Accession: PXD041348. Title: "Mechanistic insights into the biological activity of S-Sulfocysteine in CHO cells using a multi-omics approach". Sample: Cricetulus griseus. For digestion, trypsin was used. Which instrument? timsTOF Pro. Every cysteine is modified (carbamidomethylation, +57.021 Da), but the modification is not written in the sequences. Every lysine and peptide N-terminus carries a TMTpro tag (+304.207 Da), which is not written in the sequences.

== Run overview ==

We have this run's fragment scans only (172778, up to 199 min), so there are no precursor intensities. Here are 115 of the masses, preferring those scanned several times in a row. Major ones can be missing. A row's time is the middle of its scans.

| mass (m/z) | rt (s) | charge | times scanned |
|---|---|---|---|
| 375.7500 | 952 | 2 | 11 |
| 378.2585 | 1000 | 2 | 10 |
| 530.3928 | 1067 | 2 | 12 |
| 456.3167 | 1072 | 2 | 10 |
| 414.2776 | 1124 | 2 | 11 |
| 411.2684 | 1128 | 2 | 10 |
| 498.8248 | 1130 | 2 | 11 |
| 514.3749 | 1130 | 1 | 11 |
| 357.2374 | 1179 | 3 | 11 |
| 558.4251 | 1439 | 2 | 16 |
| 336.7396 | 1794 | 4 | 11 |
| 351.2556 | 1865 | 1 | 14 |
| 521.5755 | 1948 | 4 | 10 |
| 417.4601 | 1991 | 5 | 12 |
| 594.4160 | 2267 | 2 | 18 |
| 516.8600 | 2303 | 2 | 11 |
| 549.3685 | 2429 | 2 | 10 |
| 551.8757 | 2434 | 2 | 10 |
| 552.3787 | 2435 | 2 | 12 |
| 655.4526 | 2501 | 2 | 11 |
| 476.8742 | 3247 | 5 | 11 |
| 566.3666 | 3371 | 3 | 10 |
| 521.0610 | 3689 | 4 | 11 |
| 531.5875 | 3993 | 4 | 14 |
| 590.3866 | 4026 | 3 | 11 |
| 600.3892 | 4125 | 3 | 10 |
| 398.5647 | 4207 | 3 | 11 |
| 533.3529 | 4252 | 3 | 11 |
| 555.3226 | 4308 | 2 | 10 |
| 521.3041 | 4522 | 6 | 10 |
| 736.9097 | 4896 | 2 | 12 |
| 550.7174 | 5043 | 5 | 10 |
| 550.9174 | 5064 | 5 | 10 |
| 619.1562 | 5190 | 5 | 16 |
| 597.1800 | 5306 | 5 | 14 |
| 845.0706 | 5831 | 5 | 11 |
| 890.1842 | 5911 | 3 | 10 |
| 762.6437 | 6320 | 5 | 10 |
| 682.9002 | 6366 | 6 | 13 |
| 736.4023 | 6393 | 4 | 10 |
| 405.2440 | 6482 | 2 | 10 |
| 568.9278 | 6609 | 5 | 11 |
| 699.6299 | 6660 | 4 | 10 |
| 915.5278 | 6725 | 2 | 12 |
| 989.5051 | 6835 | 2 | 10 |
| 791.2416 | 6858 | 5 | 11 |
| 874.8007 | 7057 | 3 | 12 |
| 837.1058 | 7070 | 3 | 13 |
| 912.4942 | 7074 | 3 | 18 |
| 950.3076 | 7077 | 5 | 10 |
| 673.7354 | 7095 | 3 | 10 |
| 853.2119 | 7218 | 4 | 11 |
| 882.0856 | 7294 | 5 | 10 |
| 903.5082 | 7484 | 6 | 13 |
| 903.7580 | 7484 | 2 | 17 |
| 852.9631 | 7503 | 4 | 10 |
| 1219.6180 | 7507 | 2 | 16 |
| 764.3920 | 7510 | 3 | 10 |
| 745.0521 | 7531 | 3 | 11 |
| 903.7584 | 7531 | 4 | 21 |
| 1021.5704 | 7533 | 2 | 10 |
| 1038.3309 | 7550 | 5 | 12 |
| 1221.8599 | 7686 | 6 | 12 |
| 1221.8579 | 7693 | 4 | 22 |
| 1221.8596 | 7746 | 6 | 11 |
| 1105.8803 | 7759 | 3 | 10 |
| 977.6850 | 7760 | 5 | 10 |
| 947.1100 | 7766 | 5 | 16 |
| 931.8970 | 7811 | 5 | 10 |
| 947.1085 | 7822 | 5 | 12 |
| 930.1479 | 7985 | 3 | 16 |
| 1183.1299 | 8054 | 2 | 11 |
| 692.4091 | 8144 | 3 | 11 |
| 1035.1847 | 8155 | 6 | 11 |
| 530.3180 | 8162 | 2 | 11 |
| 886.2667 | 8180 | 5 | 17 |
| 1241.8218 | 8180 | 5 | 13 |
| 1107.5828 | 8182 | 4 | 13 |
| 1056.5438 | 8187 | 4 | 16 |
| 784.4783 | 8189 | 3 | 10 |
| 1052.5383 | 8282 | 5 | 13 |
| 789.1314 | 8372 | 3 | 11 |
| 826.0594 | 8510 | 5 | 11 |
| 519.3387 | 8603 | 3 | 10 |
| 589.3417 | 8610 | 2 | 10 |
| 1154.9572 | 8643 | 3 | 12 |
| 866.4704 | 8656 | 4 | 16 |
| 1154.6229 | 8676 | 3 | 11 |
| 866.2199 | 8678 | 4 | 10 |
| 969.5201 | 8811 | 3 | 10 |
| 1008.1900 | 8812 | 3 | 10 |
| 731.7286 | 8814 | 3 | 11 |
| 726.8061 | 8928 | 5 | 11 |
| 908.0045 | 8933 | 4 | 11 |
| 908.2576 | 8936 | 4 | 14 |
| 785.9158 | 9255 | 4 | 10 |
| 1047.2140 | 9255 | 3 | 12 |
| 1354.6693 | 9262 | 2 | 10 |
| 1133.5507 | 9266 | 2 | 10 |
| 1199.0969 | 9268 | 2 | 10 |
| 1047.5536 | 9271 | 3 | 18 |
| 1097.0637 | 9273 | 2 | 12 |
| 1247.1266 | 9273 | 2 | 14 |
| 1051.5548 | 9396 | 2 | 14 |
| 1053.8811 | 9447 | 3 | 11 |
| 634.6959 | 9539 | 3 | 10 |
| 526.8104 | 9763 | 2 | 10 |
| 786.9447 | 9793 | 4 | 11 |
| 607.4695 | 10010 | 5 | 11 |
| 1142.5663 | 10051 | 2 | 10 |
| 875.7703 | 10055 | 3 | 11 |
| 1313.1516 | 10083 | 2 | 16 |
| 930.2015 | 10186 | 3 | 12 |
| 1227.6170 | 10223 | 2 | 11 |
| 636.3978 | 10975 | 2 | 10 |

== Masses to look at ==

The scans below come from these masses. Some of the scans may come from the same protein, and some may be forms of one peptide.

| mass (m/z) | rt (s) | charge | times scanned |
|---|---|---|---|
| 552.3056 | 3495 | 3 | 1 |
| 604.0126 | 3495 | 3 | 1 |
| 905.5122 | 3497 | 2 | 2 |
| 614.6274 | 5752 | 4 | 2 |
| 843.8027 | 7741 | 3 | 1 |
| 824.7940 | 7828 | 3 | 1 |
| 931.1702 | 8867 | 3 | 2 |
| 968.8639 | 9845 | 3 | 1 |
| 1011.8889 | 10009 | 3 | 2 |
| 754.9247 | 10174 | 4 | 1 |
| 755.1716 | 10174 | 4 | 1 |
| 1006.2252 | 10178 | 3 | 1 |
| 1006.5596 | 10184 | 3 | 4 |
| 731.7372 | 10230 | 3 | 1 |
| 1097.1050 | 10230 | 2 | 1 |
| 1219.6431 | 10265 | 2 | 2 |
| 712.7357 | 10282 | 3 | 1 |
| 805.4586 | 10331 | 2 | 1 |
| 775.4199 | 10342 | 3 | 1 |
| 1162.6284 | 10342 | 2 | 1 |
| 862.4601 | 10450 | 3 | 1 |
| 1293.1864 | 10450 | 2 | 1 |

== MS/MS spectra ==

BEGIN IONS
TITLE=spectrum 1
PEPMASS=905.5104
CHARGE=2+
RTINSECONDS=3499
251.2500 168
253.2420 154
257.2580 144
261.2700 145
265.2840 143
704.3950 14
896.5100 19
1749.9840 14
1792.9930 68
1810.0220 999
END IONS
Ion assignments:
704.3950 → b4
896.5100 → parent-H2O++
1810.0220 → parent
Putative peptide: LGNDFHTNKR (60%)
From: Small ribosomal subunit protein eS17 (RPS17, P63274), if the peptide is right

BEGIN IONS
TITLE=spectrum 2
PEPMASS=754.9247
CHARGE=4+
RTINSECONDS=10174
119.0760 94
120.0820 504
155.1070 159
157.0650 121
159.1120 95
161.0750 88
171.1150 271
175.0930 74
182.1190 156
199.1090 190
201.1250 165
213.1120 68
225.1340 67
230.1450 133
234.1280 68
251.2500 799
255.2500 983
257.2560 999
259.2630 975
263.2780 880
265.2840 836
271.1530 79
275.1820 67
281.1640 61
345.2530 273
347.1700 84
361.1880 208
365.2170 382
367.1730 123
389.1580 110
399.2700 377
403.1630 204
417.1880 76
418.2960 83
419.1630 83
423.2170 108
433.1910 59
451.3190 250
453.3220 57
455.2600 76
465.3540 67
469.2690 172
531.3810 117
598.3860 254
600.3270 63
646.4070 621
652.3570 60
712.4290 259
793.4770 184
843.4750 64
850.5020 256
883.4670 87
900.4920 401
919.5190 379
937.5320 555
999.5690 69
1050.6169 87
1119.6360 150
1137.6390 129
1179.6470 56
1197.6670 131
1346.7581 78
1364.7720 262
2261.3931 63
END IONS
Ion assignments:
120.0820 → immonium F
418.2960 → b1
451.3190 → y1
531.3810 → b2
598.3860 → y2
712.4290 → y3
843.4750 → y4
883.4670 → y5-NH3
900.4920 → y5
919.5190 → b6-NH3
999.5690 → y6
1119.6360 → b8-NH3
1179.6470 → y8-H2O
1197.6670 → y8
1346.7581 → b10-NH3
Putative peptide: LLNFGSLSNLQVTQPTVGMNFK (90%)
From: a variant or close relative of Small ribosomal subunit protein eS17 (RPS17, P63274)

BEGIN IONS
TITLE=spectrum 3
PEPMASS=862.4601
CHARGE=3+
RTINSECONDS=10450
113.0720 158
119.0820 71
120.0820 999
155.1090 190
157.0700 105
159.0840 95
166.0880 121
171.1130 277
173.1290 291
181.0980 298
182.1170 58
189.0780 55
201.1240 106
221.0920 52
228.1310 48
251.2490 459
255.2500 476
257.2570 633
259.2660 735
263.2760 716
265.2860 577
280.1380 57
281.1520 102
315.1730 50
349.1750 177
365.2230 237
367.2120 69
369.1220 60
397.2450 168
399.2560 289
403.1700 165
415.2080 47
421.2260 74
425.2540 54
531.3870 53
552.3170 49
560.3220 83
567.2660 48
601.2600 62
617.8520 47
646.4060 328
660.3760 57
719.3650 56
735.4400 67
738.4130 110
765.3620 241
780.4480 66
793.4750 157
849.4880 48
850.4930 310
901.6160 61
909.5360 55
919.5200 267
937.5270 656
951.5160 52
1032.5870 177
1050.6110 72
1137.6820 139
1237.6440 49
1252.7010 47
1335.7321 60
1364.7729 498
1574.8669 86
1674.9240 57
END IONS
Ion assignments:
120.0820 → immonium F
166.0880 → y1
531.3870 → b2
567.2660 → y5
646.4060 → b3
765.3620 → y7
793.4750 → b4
850.4930 → b5
909.5360 → a6
919.5200 → b6-H2O
937.5270 → b6
1032.5870 → b7-H2O
1050.6110 → b7
1364.7729 → b10
1574.8669 → b12-NH3
1674.9240 → b13-H2O
Putative peptide: LLDFGSLSNLQVTQPTVGMNF (99%)
From: Small ribosomal subunit protein eS17 (RPS17, P63274)

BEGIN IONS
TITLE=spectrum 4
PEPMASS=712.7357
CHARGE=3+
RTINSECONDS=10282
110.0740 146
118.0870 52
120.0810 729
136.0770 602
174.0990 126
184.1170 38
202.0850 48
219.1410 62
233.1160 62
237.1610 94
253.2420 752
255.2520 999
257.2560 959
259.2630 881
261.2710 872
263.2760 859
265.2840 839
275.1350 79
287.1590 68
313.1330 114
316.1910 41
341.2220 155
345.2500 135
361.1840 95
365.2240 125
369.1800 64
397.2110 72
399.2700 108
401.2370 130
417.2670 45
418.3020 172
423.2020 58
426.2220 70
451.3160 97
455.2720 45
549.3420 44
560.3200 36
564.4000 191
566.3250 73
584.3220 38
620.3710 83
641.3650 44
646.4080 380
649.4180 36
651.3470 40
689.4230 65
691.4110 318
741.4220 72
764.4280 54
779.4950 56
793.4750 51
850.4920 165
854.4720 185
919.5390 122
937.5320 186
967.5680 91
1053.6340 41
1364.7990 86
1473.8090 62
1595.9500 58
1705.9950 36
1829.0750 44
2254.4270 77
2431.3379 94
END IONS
Compared with scan 3, the neutral mass is about 449.17 Da lighter. Shared peaks include scan 3's b3, b4, b5, b6 and b10. Shifted by that mass: scan 3's y7 to 316.1910 (y3 here).
Ion assignments:
118.0870 → y1
120.0810 → immonium F
316.1910 → y3
418.3020 → b1
646.4080 → b3
793.4750 → b4
850.4920 → b5
919.5390 → b6-H2O
937.5320 → b6
1364.7990 → b10
Putative peptide: LLDFGSLSNLQVTQPTV (70%)
From: Small ribosomal subunit protein eS17 (RPS17, P63274), if the peptide is right

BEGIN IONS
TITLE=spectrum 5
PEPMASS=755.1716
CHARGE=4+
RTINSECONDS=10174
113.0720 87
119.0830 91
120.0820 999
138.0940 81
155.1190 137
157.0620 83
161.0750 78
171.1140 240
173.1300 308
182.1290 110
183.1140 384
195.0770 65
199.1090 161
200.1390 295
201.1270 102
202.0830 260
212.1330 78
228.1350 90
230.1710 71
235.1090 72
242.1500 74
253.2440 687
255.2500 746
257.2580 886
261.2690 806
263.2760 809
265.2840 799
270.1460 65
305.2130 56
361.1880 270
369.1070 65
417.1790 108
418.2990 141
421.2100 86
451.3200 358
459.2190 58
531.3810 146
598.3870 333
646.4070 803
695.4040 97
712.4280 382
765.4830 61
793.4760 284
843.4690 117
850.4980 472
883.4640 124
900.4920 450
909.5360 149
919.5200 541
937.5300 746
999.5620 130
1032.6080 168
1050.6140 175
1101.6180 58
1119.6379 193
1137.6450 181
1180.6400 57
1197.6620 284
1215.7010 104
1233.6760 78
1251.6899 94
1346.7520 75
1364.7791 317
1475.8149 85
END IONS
Compared with scan 3, the neutral mass is about 432.30 Da heavier. Recurring here: that scan's b2, b3, b4, b5, b6, b7 and b10. Shifted by that mass: scan 3's y1 to 598.3870 (y2 here), y5 to 999.5620 (y6 here), y7 to 1197.6620 (y8 here).
Ion assignments:
120.0820 → immonium F
171.1140 → internal-PT-CO
199.1090 → internal-PT
200.1390 → internal-NL-CO
202.0830 → internal-SN
228.1350 → internal-NL
242.1500 → internal-LQ
305.2130 → cleaved tag
418.2990 → b1
451.3200 → y1
531.3810 → b2
598.3870 → y2
646.4070 → b3
695.4040 → y3-NH3
712.4280 → y3
765.4830 → a4
793.4760 → b4
843.4690 → y4
850.4980 → b5
883.4640 → y5-NH3
900.4920 → y5
909.5360 → a6
919.5200 → b6-H2O
937.5300 → b6
999.5620 → y6
1032.6080 → b7-H2O
1050.6140 → b7
1119.6379 → b8-H2O
1137.6450 → b8
1180.6400 → y8-NH3
1197.6620 → y8
1233.6760 → b9-H2O
1251.6899 → b9
1346.7520 → b10-H2O
1364.7791 → b10
1475.8149 → b11-NH3
Putative peptide: LLDFGSLSNLQVTQPTVGMNFK (99%)
From: Small ribosomal subunit protein eS17 (RPS17, P63274)

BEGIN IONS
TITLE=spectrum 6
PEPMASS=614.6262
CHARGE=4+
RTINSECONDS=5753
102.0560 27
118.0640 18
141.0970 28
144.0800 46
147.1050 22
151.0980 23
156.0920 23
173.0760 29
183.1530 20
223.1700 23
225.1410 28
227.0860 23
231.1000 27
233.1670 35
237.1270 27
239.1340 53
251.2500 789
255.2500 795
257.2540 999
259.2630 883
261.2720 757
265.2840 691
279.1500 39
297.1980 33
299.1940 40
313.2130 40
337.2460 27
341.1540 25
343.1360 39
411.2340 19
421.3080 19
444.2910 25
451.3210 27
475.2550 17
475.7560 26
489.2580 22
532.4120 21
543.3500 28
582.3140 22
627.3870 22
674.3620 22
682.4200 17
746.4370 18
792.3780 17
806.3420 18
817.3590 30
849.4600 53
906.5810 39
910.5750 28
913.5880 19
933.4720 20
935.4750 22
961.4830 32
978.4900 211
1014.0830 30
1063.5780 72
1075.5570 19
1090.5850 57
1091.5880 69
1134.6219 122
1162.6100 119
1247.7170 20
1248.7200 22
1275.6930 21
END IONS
Ion assignments:
102.0560 → immonium E
451.3210 → y1
543.3500 → b2-NH3
849.4600 → b4
961.4830 → b5-NH3
978.4900 → b5
1063.5780 → a6
1091.5880 → b6
1134.6219 → a7
1162.6100 → b7
1275.6930 → b8
Putative peptide: RVCEEIAIIPSKK (90%)
From: Small ribosomal subunit protein eS17 (RPS17, P63274)

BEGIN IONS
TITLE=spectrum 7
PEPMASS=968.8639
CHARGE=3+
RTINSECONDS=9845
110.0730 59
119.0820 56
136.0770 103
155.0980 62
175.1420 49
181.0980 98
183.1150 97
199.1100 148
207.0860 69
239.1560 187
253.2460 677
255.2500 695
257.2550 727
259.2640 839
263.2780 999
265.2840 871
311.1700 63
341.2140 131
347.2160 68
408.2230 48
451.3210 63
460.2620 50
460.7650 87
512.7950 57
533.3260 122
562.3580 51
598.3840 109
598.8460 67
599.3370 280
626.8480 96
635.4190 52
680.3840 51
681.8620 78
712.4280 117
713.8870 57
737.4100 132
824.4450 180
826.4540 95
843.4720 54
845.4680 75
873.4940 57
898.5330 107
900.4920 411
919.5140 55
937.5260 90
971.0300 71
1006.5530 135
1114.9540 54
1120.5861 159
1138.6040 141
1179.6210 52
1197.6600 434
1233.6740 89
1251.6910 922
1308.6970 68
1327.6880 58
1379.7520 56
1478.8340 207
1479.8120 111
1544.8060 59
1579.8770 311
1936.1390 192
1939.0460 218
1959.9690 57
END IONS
Compared with scan 5, this peptide measures about 113.09 Da lighter. The peaks in common include that scan's y1, y2, y3, y4, y5 and y8. Shifted by that mass: scan 5's b3 to 533.3260 (b2 here), b4 to 680.3840 (b3 here), b5 to 737.4100 (b4 here), b6 to 824.4450 (b5 here), b7 to 937.5260 (b6 here).
Ion assignments:
451.3210 → y1
533.3260 → b2
598.3840 → y2
599.3370 → y8++
680.3840 → b3
712.4280 → y3
713.8870 → y10++
737.4100 → b4
824.4450 → b5
826.4540 → y4-NH3
843.4720 → y4
900.4920 → y5
919.5140 → b6-H2O
937.5260 → b6
1006.5530 → b7-H2O
1120.5861 → b8-H2O
1138.6040 → b8
1197.6600 → y8
1233.6740 → b9-H2O
1251.6910 → b9
1308.6970 → y9-NH3
1379.7520 → b10
1478.8340 → b11
1579.8770 → b12
Putative peptide: LDFGSLSNLQVTQPTVGMNFK (99%)
From: Small ribosomal subunit protein eS17 (RPS17, P63274)

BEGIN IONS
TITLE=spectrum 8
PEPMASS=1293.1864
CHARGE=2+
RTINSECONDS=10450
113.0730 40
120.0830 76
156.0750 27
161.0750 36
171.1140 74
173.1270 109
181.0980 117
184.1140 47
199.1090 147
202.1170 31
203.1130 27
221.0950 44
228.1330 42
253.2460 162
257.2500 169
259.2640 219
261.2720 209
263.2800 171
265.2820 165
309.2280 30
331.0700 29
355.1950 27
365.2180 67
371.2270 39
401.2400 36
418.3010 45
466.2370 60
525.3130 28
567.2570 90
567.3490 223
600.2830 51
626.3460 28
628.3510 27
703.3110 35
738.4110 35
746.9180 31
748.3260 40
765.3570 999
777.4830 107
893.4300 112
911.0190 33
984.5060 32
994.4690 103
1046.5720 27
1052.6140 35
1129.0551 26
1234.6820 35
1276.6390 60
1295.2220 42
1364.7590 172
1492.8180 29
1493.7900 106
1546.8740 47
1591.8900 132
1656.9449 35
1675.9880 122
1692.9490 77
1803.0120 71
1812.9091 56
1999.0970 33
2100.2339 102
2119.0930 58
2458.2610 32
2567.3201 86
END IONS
The same neutral mass as scan 3, in a different charge state and at about the same time. Recurring here: scan 3's b10, y5 and y7.
Ion assignments:
120.0830 → immonium F
355.1950 → internal-PTVG
418.3010 → b1
567.2570 → y5
600.2830 → internal-PTVGMN
748.3260 → y7-NH3
765.3570 → y7
893.4300 → y8
994.4690 → y9
1234.6820 → b9-NH3
1364.7590 → b10
1492.8180 → b11
1591.8900 → b12
1692.9490 → b13
1803.0120 → b14-H2O
Putative peptide: LLDFGSLSNLQVTQPTVGMNF (90%)
From: Small ribosomal subunit protein eS17 (RPS17, P63274)

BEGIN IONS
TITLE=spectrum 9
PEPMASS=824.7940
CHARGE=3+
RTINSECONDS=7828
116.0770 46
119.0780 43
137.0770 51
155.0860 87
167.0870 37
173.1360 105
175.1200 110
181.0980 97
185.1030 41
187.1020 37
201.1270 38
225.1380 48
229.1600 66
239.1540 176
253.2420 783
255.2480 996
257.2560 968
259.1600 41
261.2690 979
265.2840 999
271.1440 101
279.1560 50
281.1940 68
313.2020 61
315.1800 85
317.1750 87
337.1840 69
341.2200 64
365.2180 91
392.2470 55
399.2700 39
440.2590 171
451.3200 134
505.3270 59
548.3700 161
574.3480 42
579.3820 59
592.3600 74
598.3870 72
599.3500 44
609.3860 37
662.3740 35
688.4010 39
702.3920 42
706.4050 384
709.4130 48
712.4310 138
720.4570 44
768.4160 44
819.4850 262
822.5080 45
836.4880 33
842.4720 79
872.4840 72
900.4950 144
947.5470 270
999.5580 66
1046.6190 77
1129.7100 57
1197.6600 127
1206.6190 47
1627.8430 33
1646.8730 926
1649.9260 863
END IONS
Against scan 7, the neutral mass is about 432.21 Da lighter. Shared peaks include that scan's y1, y2, y3, y5 and y8. Shifted by that mass: that scan's b6 to 505.3270 (b2 here), b8 to 706.4050 (b4 here), b9 to 819.4850 (b5 here), b10 to 947.5470 (b6 here), b11 to 1046.6190 (b7 here).
Ion assignments:
392.2470 → b1
451.3200 → y1
505.3270 → b2
574.3480 → b3-H2O
592.3600 → b3
598.3870 → y2
688.4010 → b4-H2O
706.4050 → b4
712.4310 → y3
819.4850 → b5
900.4950 → y5
947.5470 → b6
999.5580 → y6
1046.6190 → b7
1197.6600 → y8
Putative peptide: SLSNLQVTQPTVGMNFK (99%)
From: Small ribosomal subunit protein eS17 (RPS17, P63274)

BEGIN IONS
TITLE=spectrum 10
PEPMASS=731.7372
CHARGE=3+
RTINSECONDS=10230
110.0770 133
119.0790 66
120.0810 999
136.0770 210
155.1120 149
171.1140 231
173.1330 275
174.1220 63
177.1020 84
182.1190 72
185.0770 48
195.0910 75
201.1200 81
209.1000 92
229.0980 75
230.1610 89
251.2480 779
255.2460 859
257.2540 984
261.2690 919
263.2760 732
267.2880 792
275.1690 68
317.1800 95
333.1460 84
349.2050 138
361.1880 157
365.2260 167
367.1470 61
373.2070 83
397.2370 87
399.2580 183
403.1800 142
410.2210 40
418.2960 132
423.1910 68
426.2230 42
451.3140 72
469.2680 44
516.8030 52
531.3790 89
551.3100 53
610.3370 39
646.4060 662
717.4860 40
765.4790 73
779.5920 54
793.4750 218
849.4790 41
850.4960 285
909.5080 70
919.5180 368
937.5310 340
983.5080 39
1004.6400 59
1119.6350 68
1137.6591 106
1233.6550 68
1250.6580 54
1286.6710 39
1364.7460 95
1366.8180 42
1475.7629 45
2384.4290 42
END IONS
Against scan 3, this peptide measures about 392.17 Da lighter. The peaks in common include that scan's b2, b3, b4, b5 and b6.
Ion assignments:
120.0810 → immonium F
373.2070 → y4
418.2960 → b1
531.3790 → b2
646.4060 → b3
765.4790 → a4
793.4750 → b4
850.4960 → b5
919.5180 → b6-H2O
937.5310 → b6
1119.6350 → b8-H2O
Putative peptide: LLDFGSLSNLQVTQPTVG (90%)
From: Small ribosomal subunit protein eS17 (RPS17, P63274)

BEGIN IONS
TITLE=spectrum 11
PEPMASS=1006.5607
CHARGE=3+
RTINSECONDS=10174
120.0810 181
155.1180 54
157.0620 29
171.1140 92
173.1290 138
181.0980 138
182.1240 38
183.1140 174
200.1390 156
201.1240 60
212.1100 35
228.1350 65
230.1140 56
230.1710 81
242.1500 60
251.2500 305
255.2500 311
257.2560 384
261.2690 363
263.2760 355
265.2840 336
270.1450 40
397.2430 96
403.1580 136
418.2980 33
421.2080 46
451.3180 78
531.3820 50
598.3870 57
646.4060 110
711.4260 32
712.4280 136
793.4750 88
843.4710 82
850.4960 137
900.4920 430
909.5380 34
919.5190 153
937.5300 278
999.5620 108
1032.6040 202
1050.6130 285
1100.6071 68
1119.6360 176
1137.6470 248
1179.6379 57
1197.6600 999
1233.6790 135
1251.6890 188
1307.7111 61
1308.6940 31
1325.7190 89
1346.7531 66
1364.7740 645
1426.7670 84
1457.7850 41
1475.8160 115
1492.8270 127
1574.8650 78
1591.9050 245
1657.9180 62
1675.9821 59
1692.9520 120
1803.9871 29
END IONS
Same neutral mass as scan 5, at another charge and at about the same time. The peaks in common include scan 5's b10, y1, y2, y3, y4, y5, y6 and y8.
Ion assignments:
120.0810 → immonium F
173.1290 → internal-SL-CO
183.1140 → internal-SL-H2O
200.1390 → internal-NL-CO
201.1240 → internal-SL
228.1350 → internal-NL
230.1140 → internal-TQ
242.1500 → internal-LQ
418.2980 → b1
451.3180 → y1
531.3820 → b2
598.3870 → y2
646.4060 → b3
712.4280 → y3
793.4750 → b4
843.4710 → y4
850.4960 → b5
900.4920 → y5
909.5380 → a6
919.5190 → b6-H2O
937.5300 → b6
999.5620 → y6
1032.6040 → b7-H2O
1050.6130 → b7
1100.6071 → y7
1119.6360 → b8-H2O
1137.6470 → b8
1197.6600 → y8
1233.6790 → b9-H2O
1251.6890 → b9
1307.7111 → y9-H2O
1308.6940 → y9-NH3
1325.7190 → y9
1346.7531 → b10-H2O
1364.7740 → b10
1426.7670 → y10
1475.8160 → b11-NH3
1492.8270 → b11
1574.8650 → b12-NH3
1591.9050 → b12
1692.9520 → b13
1803.9871 → b14-NH3
Putative peptide: LLDFGSLSNLQVTQPTVGMNFK (99%)
From: Small ribosomal subunit protein eS17 (RPS17, P63274)

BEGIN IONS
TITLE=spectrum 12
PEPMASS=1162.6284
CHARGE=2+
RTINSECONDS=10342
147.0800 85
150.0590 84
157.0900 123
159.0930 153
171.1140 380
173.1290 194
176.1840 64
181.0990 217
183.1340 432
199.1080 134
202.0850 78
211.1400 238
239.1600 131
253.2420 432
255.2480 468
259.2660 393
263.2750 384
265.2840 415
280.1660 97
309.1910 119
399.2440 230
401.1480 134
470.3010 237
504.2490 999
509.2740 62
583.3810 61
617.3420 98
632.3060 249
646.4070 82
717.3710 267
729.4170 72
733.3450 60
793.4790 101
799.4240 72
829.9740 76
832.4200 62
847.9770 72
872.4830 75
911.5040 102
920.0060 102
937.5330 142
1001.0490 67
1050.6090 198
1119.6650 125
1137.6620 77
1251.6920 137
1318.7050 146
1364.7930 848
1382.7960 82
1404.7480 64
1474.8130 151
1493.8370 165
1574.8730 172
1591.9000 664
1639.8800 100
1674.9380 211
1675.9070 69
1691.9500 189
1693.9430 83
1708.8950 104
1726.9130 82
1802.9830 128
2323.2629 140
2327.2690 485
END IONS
Relative to scan 10, this peptide measures about 131.05 Da heavier. Recurring here: that scan's b3, b4 and b6. Moved by the same mass: that scan's y4 to 504.2490 (y5 here).
Ion assignments:
150.0590 → y1
504.2490 → y5
632.3060 → y6
646.4070 → b3
733.3450 → y7
793.4790 → b4
832.4200 → y8
937.5330 → b6
1050.6090 → b7
1137.6620 → b8
1251.6920 → b9
1364.7930 → b10
1474.8130 → b11-H2O
1574.8730 → b12-NH3
1591.9000 → b12
1674.9380 → b13-H2O
1675.9070 → b13-NH3
1802.9830 → b14-H2O
Putative peptide: LLDFGSLSNLQVTQPTVGM (99%)
From: Small ribosomal subunit protein eS17 (RPS17, P63274)

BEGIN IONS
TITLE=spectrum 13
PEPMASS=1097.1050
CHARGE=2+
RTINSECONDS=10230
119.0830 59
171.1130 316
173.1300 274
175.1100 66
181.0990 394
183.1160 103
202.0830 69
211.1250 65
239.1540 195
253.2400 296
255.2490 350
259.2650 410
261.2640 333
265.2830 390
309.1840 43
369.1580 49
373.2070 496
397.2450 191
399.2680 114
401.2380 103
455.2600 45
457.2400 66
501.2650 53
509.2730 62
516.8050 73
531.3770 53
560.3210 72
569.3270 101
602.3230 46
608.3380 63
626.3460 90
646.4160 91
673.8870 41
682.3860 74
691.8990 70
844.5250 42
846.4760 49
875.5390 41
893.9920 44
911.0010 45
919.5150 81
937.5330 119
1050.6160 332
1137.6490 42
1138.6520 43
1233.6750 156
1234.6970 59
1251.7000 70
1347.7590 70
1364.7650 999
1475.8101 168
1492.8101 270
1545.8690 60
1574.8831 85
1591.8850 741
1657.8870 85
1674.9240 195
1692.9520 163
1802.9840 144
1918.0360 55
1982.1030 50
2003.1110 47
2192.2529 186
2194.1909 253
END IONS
The same neutral mass as scan 10, at another charge and at about the same time. Shared peaks include that scan's b2, b3, b6 and y4.
Ion assignments:
175.1100 → y2
202.0830 → internal-SN
373.2070 → y4
455.2600 → internal-NLQV
457.2400 → internal-QVTQ
501.2650 → y5
531.3770 → b2
602.3230 → y6
646.4160 → b3
919.5150 → b6-H2O
937.5330 → b6
1050.6160 → b7
1137.6490 → b8
1138.6520 → b8 M+1
1233.6750 → b9-H2O
1251.7000 → b9
1347.7590 → b10-NH3
1364.7650 → b10
1475.8101 → b11-NH3
1492.8101 → b11
1574.8831 → b12-NH3
1591.8850 → b12
1674.9240 → b13-H2O
1692.9520 → b13
1802.9840 → b14-H2O
1918.0360 → b15
Putative peptide: LLDFGSLSNLQVTQPTVG (99%)
From: Small ribosomal subunit protein eS17 (RPS17, P63274)

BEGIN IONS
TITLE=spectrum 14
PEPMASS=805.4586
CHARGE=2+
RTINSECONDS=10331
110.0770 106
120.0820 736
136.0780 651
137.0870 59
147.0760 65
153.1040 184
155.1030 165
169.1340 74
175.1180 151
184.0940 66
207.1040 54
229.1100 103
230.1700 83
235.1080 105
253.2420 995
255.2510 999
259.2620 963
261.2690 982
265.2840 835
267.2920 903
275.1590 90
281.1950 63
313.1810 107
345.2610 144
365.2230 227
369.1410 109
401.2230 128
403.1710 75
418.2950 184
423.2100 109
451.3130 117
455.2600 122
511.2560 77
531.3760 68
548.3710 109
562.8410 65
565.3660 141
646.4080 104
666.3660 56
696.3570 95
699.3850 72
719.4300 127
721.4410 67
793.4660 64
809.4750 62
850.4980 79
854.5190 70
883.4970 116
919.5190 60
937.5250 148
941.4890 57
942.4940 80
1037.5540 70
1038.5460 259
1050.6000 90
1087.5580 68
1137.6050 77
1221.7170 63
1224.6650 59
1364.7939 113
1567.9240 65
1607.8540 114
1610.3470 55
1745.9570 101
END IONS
Compared with scan 10, the neutral mass is about 583.29 Da lighter. Shared peaks include scan 10's b1, b2, b3, b4, b5 and b6.
Ion assignments:
120.0820 → immonium F
418.2950 → b1
455.2600 → y4-H2O
531.3760 → b2
646.4080 → b3
793.4660 → b4
850.4980 → b5
919.5190 → b6-H2O
937.5250 → b6
1050.6000 → b7
1364.7939 → b10
Putative peptide: LLDFGSLSNLQV (80%)
From: Small ribosomal subunit protein eS17 (RPS17, P63274), if the peptide is right

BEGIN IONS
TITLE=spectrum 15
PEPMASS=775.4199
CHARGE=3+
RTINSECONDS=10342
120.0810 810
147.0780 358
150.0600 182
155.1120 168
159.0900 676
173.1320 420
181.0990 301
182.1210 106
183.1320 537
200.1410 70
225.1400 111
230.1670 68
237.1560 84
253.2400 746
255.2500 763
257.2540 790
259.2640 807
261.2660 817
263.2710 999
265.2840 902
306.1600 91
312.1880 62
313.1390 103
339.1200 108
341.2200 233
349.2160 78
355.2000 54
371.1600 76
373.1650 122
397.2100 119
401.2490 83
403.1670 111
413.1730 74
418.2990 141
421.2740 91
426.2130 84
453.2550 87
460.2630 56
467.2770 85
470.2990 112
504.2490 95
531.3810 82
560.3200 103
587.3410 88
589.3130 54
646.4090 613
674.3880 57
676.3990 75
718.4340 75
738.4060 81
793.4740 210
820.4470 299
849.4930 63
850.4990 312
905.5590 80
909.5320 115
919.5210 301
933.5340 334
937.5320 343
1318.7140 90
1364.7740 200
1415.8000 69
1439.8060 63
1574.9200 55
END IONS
Same neutral mass as scan 12, at another charge and at about the same time. The peaks in common include scan 12's b3, b4, b6, b10, y1 and y5.
Ion assignments:
120.0810 → immonium F
150.0600 → y1
341.2200 → internal-LQV
355.2000 → internal-PTVG
418.2990 → b1
504.2490 → y5
531.3810 → b2
646.4090 → b3
793.4740 → b4
850.4990 → b5
909.5320 → a6
919.5210 → b6-H2O
937.5320 → b6
1364.7740 → b10
Putative peptide: LLDFGSLSNLQVTQPTVGM (99%)
From: Small ribosomal subunit protein eS17 (RPS17, P63274)

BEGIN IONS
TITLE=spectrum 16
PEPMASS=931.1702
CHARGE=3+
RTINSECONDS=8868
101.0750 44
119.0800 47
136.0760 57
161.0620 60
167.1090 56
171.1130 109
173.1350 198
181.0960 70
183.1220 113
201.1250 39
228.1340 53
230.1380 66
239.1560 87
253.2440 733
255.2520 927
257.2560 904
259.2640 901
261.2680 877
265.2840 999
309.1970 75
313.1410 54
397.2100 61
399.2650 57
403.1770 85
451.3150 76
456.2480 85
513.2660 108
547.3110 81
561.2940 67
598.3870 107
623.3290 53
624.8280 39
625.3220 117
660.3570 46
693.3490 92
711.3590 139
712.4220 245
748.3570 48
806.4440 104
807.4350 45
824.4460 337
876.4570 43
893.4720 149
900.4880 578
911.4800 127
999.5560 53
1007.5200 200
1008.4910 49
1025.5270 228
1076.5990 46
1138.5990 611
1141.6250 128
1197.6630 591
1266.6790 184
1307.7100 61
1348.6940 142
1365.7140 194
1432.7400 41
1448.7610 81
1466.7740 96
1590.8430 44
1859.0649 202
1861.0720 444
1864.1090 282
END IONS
Relative to scan 7, the neutral mass is about 113.08 Da lighter. Recurring here: scan 7's y1, y2, y3, y5 and y8. Shifted by that mass: scan 7's b5 to 711.3590 (b4 here), b6 to 824.4460 (b5 here), b8 to 1025.5270 (b7 here), b9 to 1138.5990 (b8 here), b10 to 1266.6790 (b9 here).
Ion assignments:
451.3150 → y1
598.3870 → y2
693.3490 → b4-H2O
711.3590 → b4
712.4220 → y3
806.4440 → b5-H2O
824.4460 → b5
893.4720 → b6-H2O
900.4880 → y5
911.4800 → b6
999.5560 → y6
1007.5200 → b7-H2O
1008.4910 → b7-NH3
1025.5270 → b7
1138.5990 → b8
1197.6630 → y8
1266.6790 → b9
1307.7100 → y9-H2O
1348.6940 → b10-NH3
1365.7140 → b10
1448.7610 → b11-H2O
1466.7740 → b11
Putative peptide: DFGSLSNLQVTQPTVGMNFK (99%)
From: Small ribosomal subunit protein eS17 (RPS17, P63274)

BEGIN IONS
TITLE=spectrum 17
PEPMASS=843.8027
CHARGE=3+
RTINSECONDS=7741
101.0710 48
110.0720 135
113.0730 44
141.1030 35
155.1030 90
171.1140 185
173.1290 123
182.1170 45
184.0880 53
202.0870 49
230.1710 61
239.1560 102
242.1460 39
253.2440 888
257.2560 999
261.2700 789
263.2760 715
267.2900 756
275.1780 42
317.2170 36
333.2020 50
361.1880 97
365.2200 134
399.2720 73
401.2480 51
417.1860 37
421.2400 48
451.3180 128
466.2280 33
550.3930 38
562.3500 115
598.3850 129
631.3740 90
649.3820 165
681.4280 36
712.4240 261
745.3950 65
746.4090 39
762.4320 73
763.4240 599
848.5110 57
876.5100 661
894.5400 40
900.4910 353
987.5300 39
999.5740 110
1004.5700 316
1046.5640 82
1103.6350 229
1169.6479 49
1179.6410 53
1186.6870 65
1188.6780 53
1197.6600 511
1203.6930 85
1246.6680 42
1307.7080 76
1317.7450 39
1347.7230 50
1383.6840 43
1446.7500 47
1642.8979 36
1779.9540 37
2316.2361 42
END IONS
Relative to scan 9, the neutral mass is about 57.03 Da heavier. Shared peaks include scan 9's y1, y2, y3, y5 and y8. Shifted by that mass: that scan's b2 to 562.3500 (b3 here), b3 to 649.3820 (b4 here), b4 to 763.4240 (b5 here), b5 to 876.5100 (b6 here), b6 to 1004.5700 (b7 here).
Ion assignments:
101.0710 → immonium Q
451.3180 → y1
562.3500 → b3
598.3850 → y2
631.3740 → b4-H2O
649.3820 → b4
712.4240 → y3
763.4240 → b5
848.5110 → a6
876.5100 → b6
900.4910 → y5
1004.5700 → b7
1103.6350 → b8
1179.6410 → y8-H2O
1197.6600 → y8
1307.7080 → y9-H2O
Putative peptide: GSLSNLQVTQPTVGMNFK (99%)
From: Small ribosomal subunit protein eS17 (RPS17, P63274)

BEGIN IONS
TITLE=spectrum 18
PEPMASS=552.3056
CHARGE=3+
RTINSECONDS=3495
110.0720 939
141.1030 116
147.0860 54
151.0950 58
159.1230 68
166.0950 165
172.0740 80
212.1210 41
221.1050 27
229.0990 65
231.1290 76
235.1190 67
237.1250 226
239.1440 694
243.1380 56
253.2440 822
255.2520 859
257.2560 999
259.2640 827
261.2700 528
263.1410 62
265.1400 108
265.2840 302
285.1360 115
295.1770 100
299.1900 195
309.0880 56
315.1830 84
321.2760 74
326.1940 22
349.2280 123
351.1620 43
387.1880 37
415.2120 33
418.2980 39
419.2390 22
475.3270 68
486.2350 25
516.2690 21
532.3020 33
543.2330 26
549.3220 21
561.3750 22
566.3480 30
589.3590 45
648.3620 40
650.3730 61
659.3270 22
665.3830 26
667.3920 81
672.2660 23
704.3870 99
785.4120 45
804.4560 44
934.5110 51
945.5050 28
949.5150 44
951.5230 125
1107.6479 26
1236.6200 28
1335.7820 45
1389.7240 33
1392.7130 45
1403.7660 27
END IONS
Ion assignments:
110.0720 → immonium H
418.2980 → b1
475.3270 → b2
549.3220 → y2-NH3
561.3750 → a3
566.3480 → y2
589.3590 → b3
650.3730 → y3-NH3
667.3920 → y3
704.3870 → b4
804.4560 → y4
934.5110 → y5-NH3
951.5230 → y5
Putative peptide: LGNDFHTN(deam)K (85%)
From: Small ribosomal subunit protein eS17 (RPS17, P63274)

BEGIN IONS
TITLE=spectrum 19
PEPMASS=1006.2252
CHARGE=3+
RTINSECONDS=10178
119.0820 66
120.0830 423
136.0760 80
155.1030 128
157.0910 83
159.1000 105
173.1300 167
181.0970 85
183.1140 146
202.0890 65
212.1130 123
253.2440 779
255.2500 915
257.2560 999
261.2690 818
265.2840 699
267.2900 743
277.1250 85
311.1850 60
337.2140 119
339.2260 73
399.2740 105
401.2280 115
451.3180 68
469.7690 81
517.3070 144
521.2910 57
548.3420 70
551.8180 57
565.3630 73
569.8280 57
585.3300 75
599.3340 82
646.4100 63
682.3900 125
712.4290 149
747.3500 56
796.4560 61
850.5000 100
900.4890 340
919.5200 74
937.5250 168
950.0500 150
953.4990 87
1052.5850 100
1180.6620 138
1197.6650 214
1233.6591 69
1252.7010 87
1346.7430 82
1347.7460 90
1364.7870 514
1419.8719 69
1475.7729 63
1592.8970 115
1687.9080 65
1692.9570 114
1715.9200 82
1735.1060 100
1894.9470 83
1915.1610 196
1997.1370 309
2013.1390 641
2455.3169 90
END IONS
Same neutral mass as scan 2, in a different charge state and at about the same time. The peaks in common include that scan's y1, y3, y5 and y8.
Ion assignments:
451.3180 → y1
599.3340 → y8++
712.4290 → y3
900.4890 → y5
919.5200 → b6-NH3
1197.6650 → y8
Putative peptide: LLNFGSLSNLQVTQPTVGMNFK (60%)
From: a variant or close relative of Small ribosomal subunit protein eS17 (RPS17, P63274), if the peptide is right

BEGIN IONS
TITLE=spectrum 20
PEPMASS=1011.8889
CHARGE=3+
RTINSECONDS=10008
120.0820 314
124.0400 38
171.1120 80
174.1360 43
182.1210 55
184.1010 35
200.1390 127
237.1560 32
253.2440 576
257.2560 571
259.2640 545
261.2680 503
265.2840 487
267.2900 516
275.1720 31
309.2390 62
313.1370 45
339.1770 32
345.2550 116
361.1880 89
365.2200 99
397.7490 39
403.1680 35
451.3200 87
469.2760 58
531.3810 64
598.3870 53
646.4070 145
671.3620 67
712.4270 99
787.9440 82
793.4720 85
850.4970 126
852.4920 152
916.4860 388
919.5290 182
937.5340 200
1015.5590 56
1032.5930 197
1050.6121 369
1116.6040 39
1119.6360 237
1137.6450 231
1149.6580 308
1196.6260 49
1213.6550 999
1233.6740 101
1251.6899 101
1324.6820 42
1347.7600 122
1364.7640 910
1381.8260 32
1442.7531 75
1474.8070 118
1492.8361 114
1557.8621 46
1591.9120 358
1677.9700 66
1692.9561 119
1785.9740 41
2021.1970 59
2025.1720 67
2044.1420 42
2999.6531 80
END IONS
Relative to scan 11, this peptide measures about 15.98 Da heavier. The peaks in common include that scan's b9, b10, b11, b12, b13, y1, y2 and y3. Shifted by that mass: that scan's y5 to 916.4860, y6 to 1015.5590, y7 to 1116.6040, y8 to 1213.6550, y10 to 1442.7531.
Ion assignments:
120.0820 → immonium F
451.3200 → y1
531.3810 → b2
598.3870 → y2
646.4070 → b3
671.3620 → y9++
712.4270 → y3
793.4720 → b4
850.4970 → b5
852.4920 → y5-CH4SO
916.4860 → y5
919.5290 → b6-H2O
937.5340 → b6
1015.5590 → y6
1032.5930 → b7-H2O
1050.6121 → b7
1116.6040 → y7
1119.6360 → b8-H2O
1137.6450 → b8
1149.6580 → y8-CH4SO
1196.6260 → y8-NH3
1213.6550 → y8
1233.6740 → b9-H2O
1251.6899 → b9
1324.6820 → y9-NH3
1347.7600 → b10-NH3
1364.7640 → b10
1442.7531 → y10
1474.8070 → b11-H2O
1492.8361 → b11
1591.9120 → b12
1692.9561 → b13
Putative peptide: LLDFGSLSNLQVTQPTVGM(ox)NFK (99%)
From: Small ribosomal subunit protein eS17 (RPS17, P63274)

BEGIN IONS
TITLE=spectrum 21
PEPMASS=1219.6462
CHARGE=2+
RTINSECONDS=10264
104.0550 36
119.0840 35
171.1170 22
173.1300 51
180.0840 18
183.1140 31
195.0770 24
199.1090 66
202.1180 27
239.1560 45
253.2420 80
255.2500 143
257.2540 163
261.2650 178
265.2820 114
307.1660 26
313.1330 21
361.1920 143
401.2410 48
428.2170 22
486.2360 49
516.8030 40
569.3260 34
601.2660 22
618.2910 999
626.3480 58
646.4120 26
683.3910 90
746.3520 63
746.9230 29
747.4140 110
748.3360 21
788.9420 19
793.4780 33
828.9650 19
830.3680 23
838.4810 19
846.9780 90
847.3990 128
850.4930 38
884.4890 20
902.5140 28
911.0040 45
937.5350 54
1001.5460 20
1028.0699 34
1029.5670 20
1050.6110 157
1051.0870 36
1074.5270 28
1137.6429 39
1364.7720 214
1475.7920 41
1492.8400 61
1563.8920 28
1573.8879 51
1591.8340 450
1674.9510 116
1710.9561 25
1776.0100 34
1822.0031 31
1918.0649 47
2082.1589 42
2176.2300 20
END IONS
Against scan 12, this peptide measures about 114.04 Da heavier. The peaks in common include scan 12's b3, b4, b6, b7, b8 and b10. Moved by the same mass: scan 12's y5 to 618.2910 (y6 here), y6 to 746.3520 (y7 here), y7 to 847.3990 (y8 here).
Ion assignments:
104.0550 → immonium M
199.1090 → internal-PT
428.2170 → internal-TQPT
486.2360 → internal-PTVGM
601.2660 → y6-NH3
618.2910 → y6
646.4120 → b3
746.3520 → y7
793.4780 → b4
830.3680 → y8-NH3
847.3990 → y8
850.4930 → b5
937.5350 → b6
1050.6110 → b7
1074.5270 → y10
1137.6429 → b8
1364.7720 → b10
1475.7920 → b11-NH3
1492.8400 → b11
1573.8879 → b12-H2O
1674.9510 → b13-H2O
1918.0649 → b15
Putative peptide: LLDFGSLSNLQVTQPTVGMN (99%)
From: Small ribosomal subunit protein eS17 (RPS17, P63274)

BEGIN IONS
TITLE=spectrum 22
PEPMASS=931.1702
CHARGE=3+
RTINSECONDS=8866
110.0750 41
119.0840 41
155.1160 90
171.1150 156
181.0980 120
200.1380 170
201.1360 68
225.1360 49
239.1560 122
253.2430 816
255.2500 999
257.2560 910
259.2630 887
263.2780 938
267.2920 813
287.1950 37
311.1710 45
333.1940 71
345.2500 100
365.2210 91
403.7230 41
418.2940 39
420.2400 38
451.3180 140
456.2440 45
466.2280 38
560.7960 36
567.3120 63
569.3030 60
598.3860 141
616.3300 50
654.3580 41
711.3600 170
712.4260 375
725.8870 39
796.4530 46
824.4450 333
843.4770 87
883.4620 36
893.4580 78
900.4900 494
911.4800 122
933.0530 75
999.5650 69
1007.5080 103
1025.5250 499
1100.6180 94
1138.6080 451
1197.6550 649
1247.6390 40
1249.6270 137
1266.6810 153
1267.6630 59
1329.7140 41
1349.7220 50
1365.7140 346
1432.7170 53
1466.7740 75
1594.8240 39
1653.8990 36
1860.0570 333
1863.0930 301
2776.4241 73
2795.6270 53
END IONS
Same precursor as scan 16 and at about the same time. Recurring here: scan 16's b10, b11, y1, y2, y3, y5, y6 and y8.
Ion assignments:
420.2400 → b1
451.3180 → y1
567.3120 → b2
598.3860 → y2
654.3580 → y9-H2O++
711.3600 → b4
712.4260 → y3
796.4530 → a5
824.4450 → b5
843.4770 → y4
883.4620 → y5-NH3
893.4580 → b6-H2O
900.4900 → y5
911.4800 → b6
999.5650 → y6
1007.5080 → b7-H2O
1025.5250 → b7
1100.6180 → y7
1138.6080 → b8
1197.6550 → y8
1249.6270 → b9-NH3
1266.6810 → b9
1365.7140 → b10
1466.7740 → b11
1594.8240 → b12
1653.8990 → y12
Putative peptide: DFGSLSNLQVTQPTVGMNFK (99%)
From: Small ribosomal subunit protein eS17 (RPS17, P63274)

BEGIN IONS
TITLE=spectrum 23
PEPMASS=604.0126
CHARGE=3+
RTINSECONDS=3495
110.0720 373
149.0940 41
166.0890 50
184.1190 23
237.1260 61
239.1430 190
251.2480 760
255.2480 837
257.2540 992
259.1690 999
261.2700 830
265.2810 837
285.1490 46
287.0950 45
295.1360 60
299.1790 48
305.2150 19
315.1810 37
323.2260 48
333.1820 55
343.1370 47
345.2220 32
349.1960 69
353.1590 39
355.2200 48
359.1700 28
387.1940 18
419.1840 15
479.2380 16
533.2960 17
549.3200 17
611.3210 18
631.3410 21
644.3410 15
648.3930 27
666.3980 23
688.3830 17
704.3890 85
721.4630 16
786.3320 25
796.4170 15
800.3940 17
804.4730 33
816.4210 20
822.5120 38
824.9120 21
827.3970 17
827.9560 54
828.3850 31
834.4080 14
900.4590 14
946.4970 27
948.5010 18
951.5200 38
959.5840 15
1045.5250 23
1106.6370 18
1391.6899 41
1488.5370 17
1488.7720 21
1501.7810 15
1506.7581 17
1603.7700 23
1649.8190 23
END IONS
Compared with scan 18, the neutral mass is about 155.12 Da heavier. Shared peaks include that scan's b4. Shifted by that mass: that scan's y2 to 721.4630 (y3 here), y3 to 822.5120 (y4 here), y5 to 1106.6370 (y6 here).
Ion assignments:
110.0720 → immonium H
305.2150 → cleaved tag
704.3890 → b4
721.4630 → y3
822.5120 → y4
1106.6370 → y6
Putative peptide: LGNDFHTNKR (90%)
From: Small ribosomal subunit protein eS17 (RPS17, P63274)

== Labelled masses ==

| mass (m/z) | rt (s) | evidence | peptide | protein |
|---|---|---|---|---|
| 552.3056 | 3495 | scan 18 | LGNDFHTN(deam)K | RPS17 |
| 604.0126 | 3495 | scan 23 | LGNDFHTNKR | RPS17 |
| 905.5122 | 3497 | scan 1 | LGNDFHTNKR (uncertain) | RPS17, if the peptide is right |
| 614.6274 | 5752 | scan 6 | RVCEEIAIIPSKK | RPS17 |
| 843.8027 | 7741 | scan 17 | GSLSNLQVTQPTVGMNFK | RPS17 |
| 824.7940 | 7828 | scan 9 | SLSNLQVTQPTVGMNFK | RPS17 |
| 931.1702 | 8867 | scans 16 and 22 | DFGSLSNLQVTQPTVGMNFK | RPS17 |
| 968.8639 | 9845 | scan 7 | LDFGSLSNLQVTQPTVGMNFK | RPS17 |
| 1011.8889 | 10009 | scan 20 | LLDFGSLSNLQVTQPTVGM(ox)NFK | RPS17 |
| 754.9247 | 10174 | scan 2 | LLNFGSLSNLQVTQPTVGMNFK | a variant or close relative of RPS17 |
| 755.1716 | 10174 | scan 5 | LLDFGSLSNLQVTQPTVGMNFK | RPS17 |
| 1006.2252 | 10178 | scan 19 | LLNFGSLSNLQVTQPTVGMNFK (uncertain) | a variant or close relative of RPS17, if the peptide is right |
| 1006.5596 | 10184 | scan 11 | LLDFGSLSNLQVTQPTVGMNFK | RPS17 |
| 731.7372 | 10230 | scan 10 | LLDFGSLSNLQVTQPTVG | RPS17 |
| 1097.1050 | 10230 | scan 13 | LLDFGSLSNLQVTQPTVG | RPS17 |
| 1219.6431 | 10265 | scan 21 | LLDFGSLSNLQVTQPTVGMN | RPS17 |
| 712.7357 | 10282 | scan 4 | LLDFGSLSNLQVTQPTV (uncertain) | RPS17, if the peptide is right |
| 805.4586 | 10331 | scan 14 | LLDFGSLSNLQV (uncertain) | RPS17, if the peptide is right |
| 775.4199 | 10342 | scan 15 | LLDFGSLSNLQVTQPTVGM | RPS17 |
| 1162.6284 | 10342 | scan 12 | LLDFGSLSNLQVTQPTVGM | RPS17 |
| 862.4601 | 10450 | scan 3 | LLDFGSLSNLQVTQPTVGMNF | RPS17 |
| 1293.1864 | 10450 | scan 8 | LLDFGSLSNLQVTQPTVGMNF | RPS17 |

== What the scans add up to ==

- Scans 2, 3, 5, 6, 7, 8, 9, 10, 11, 12, 13, 15, 16, 17, 18, 20, 21, 22 and 23: 13 peptides of Small ribosomal subunit protein eS17 (RPS17, P63274) or of its close relatives. Scans 1, 4, 14 and 19 may belong here too.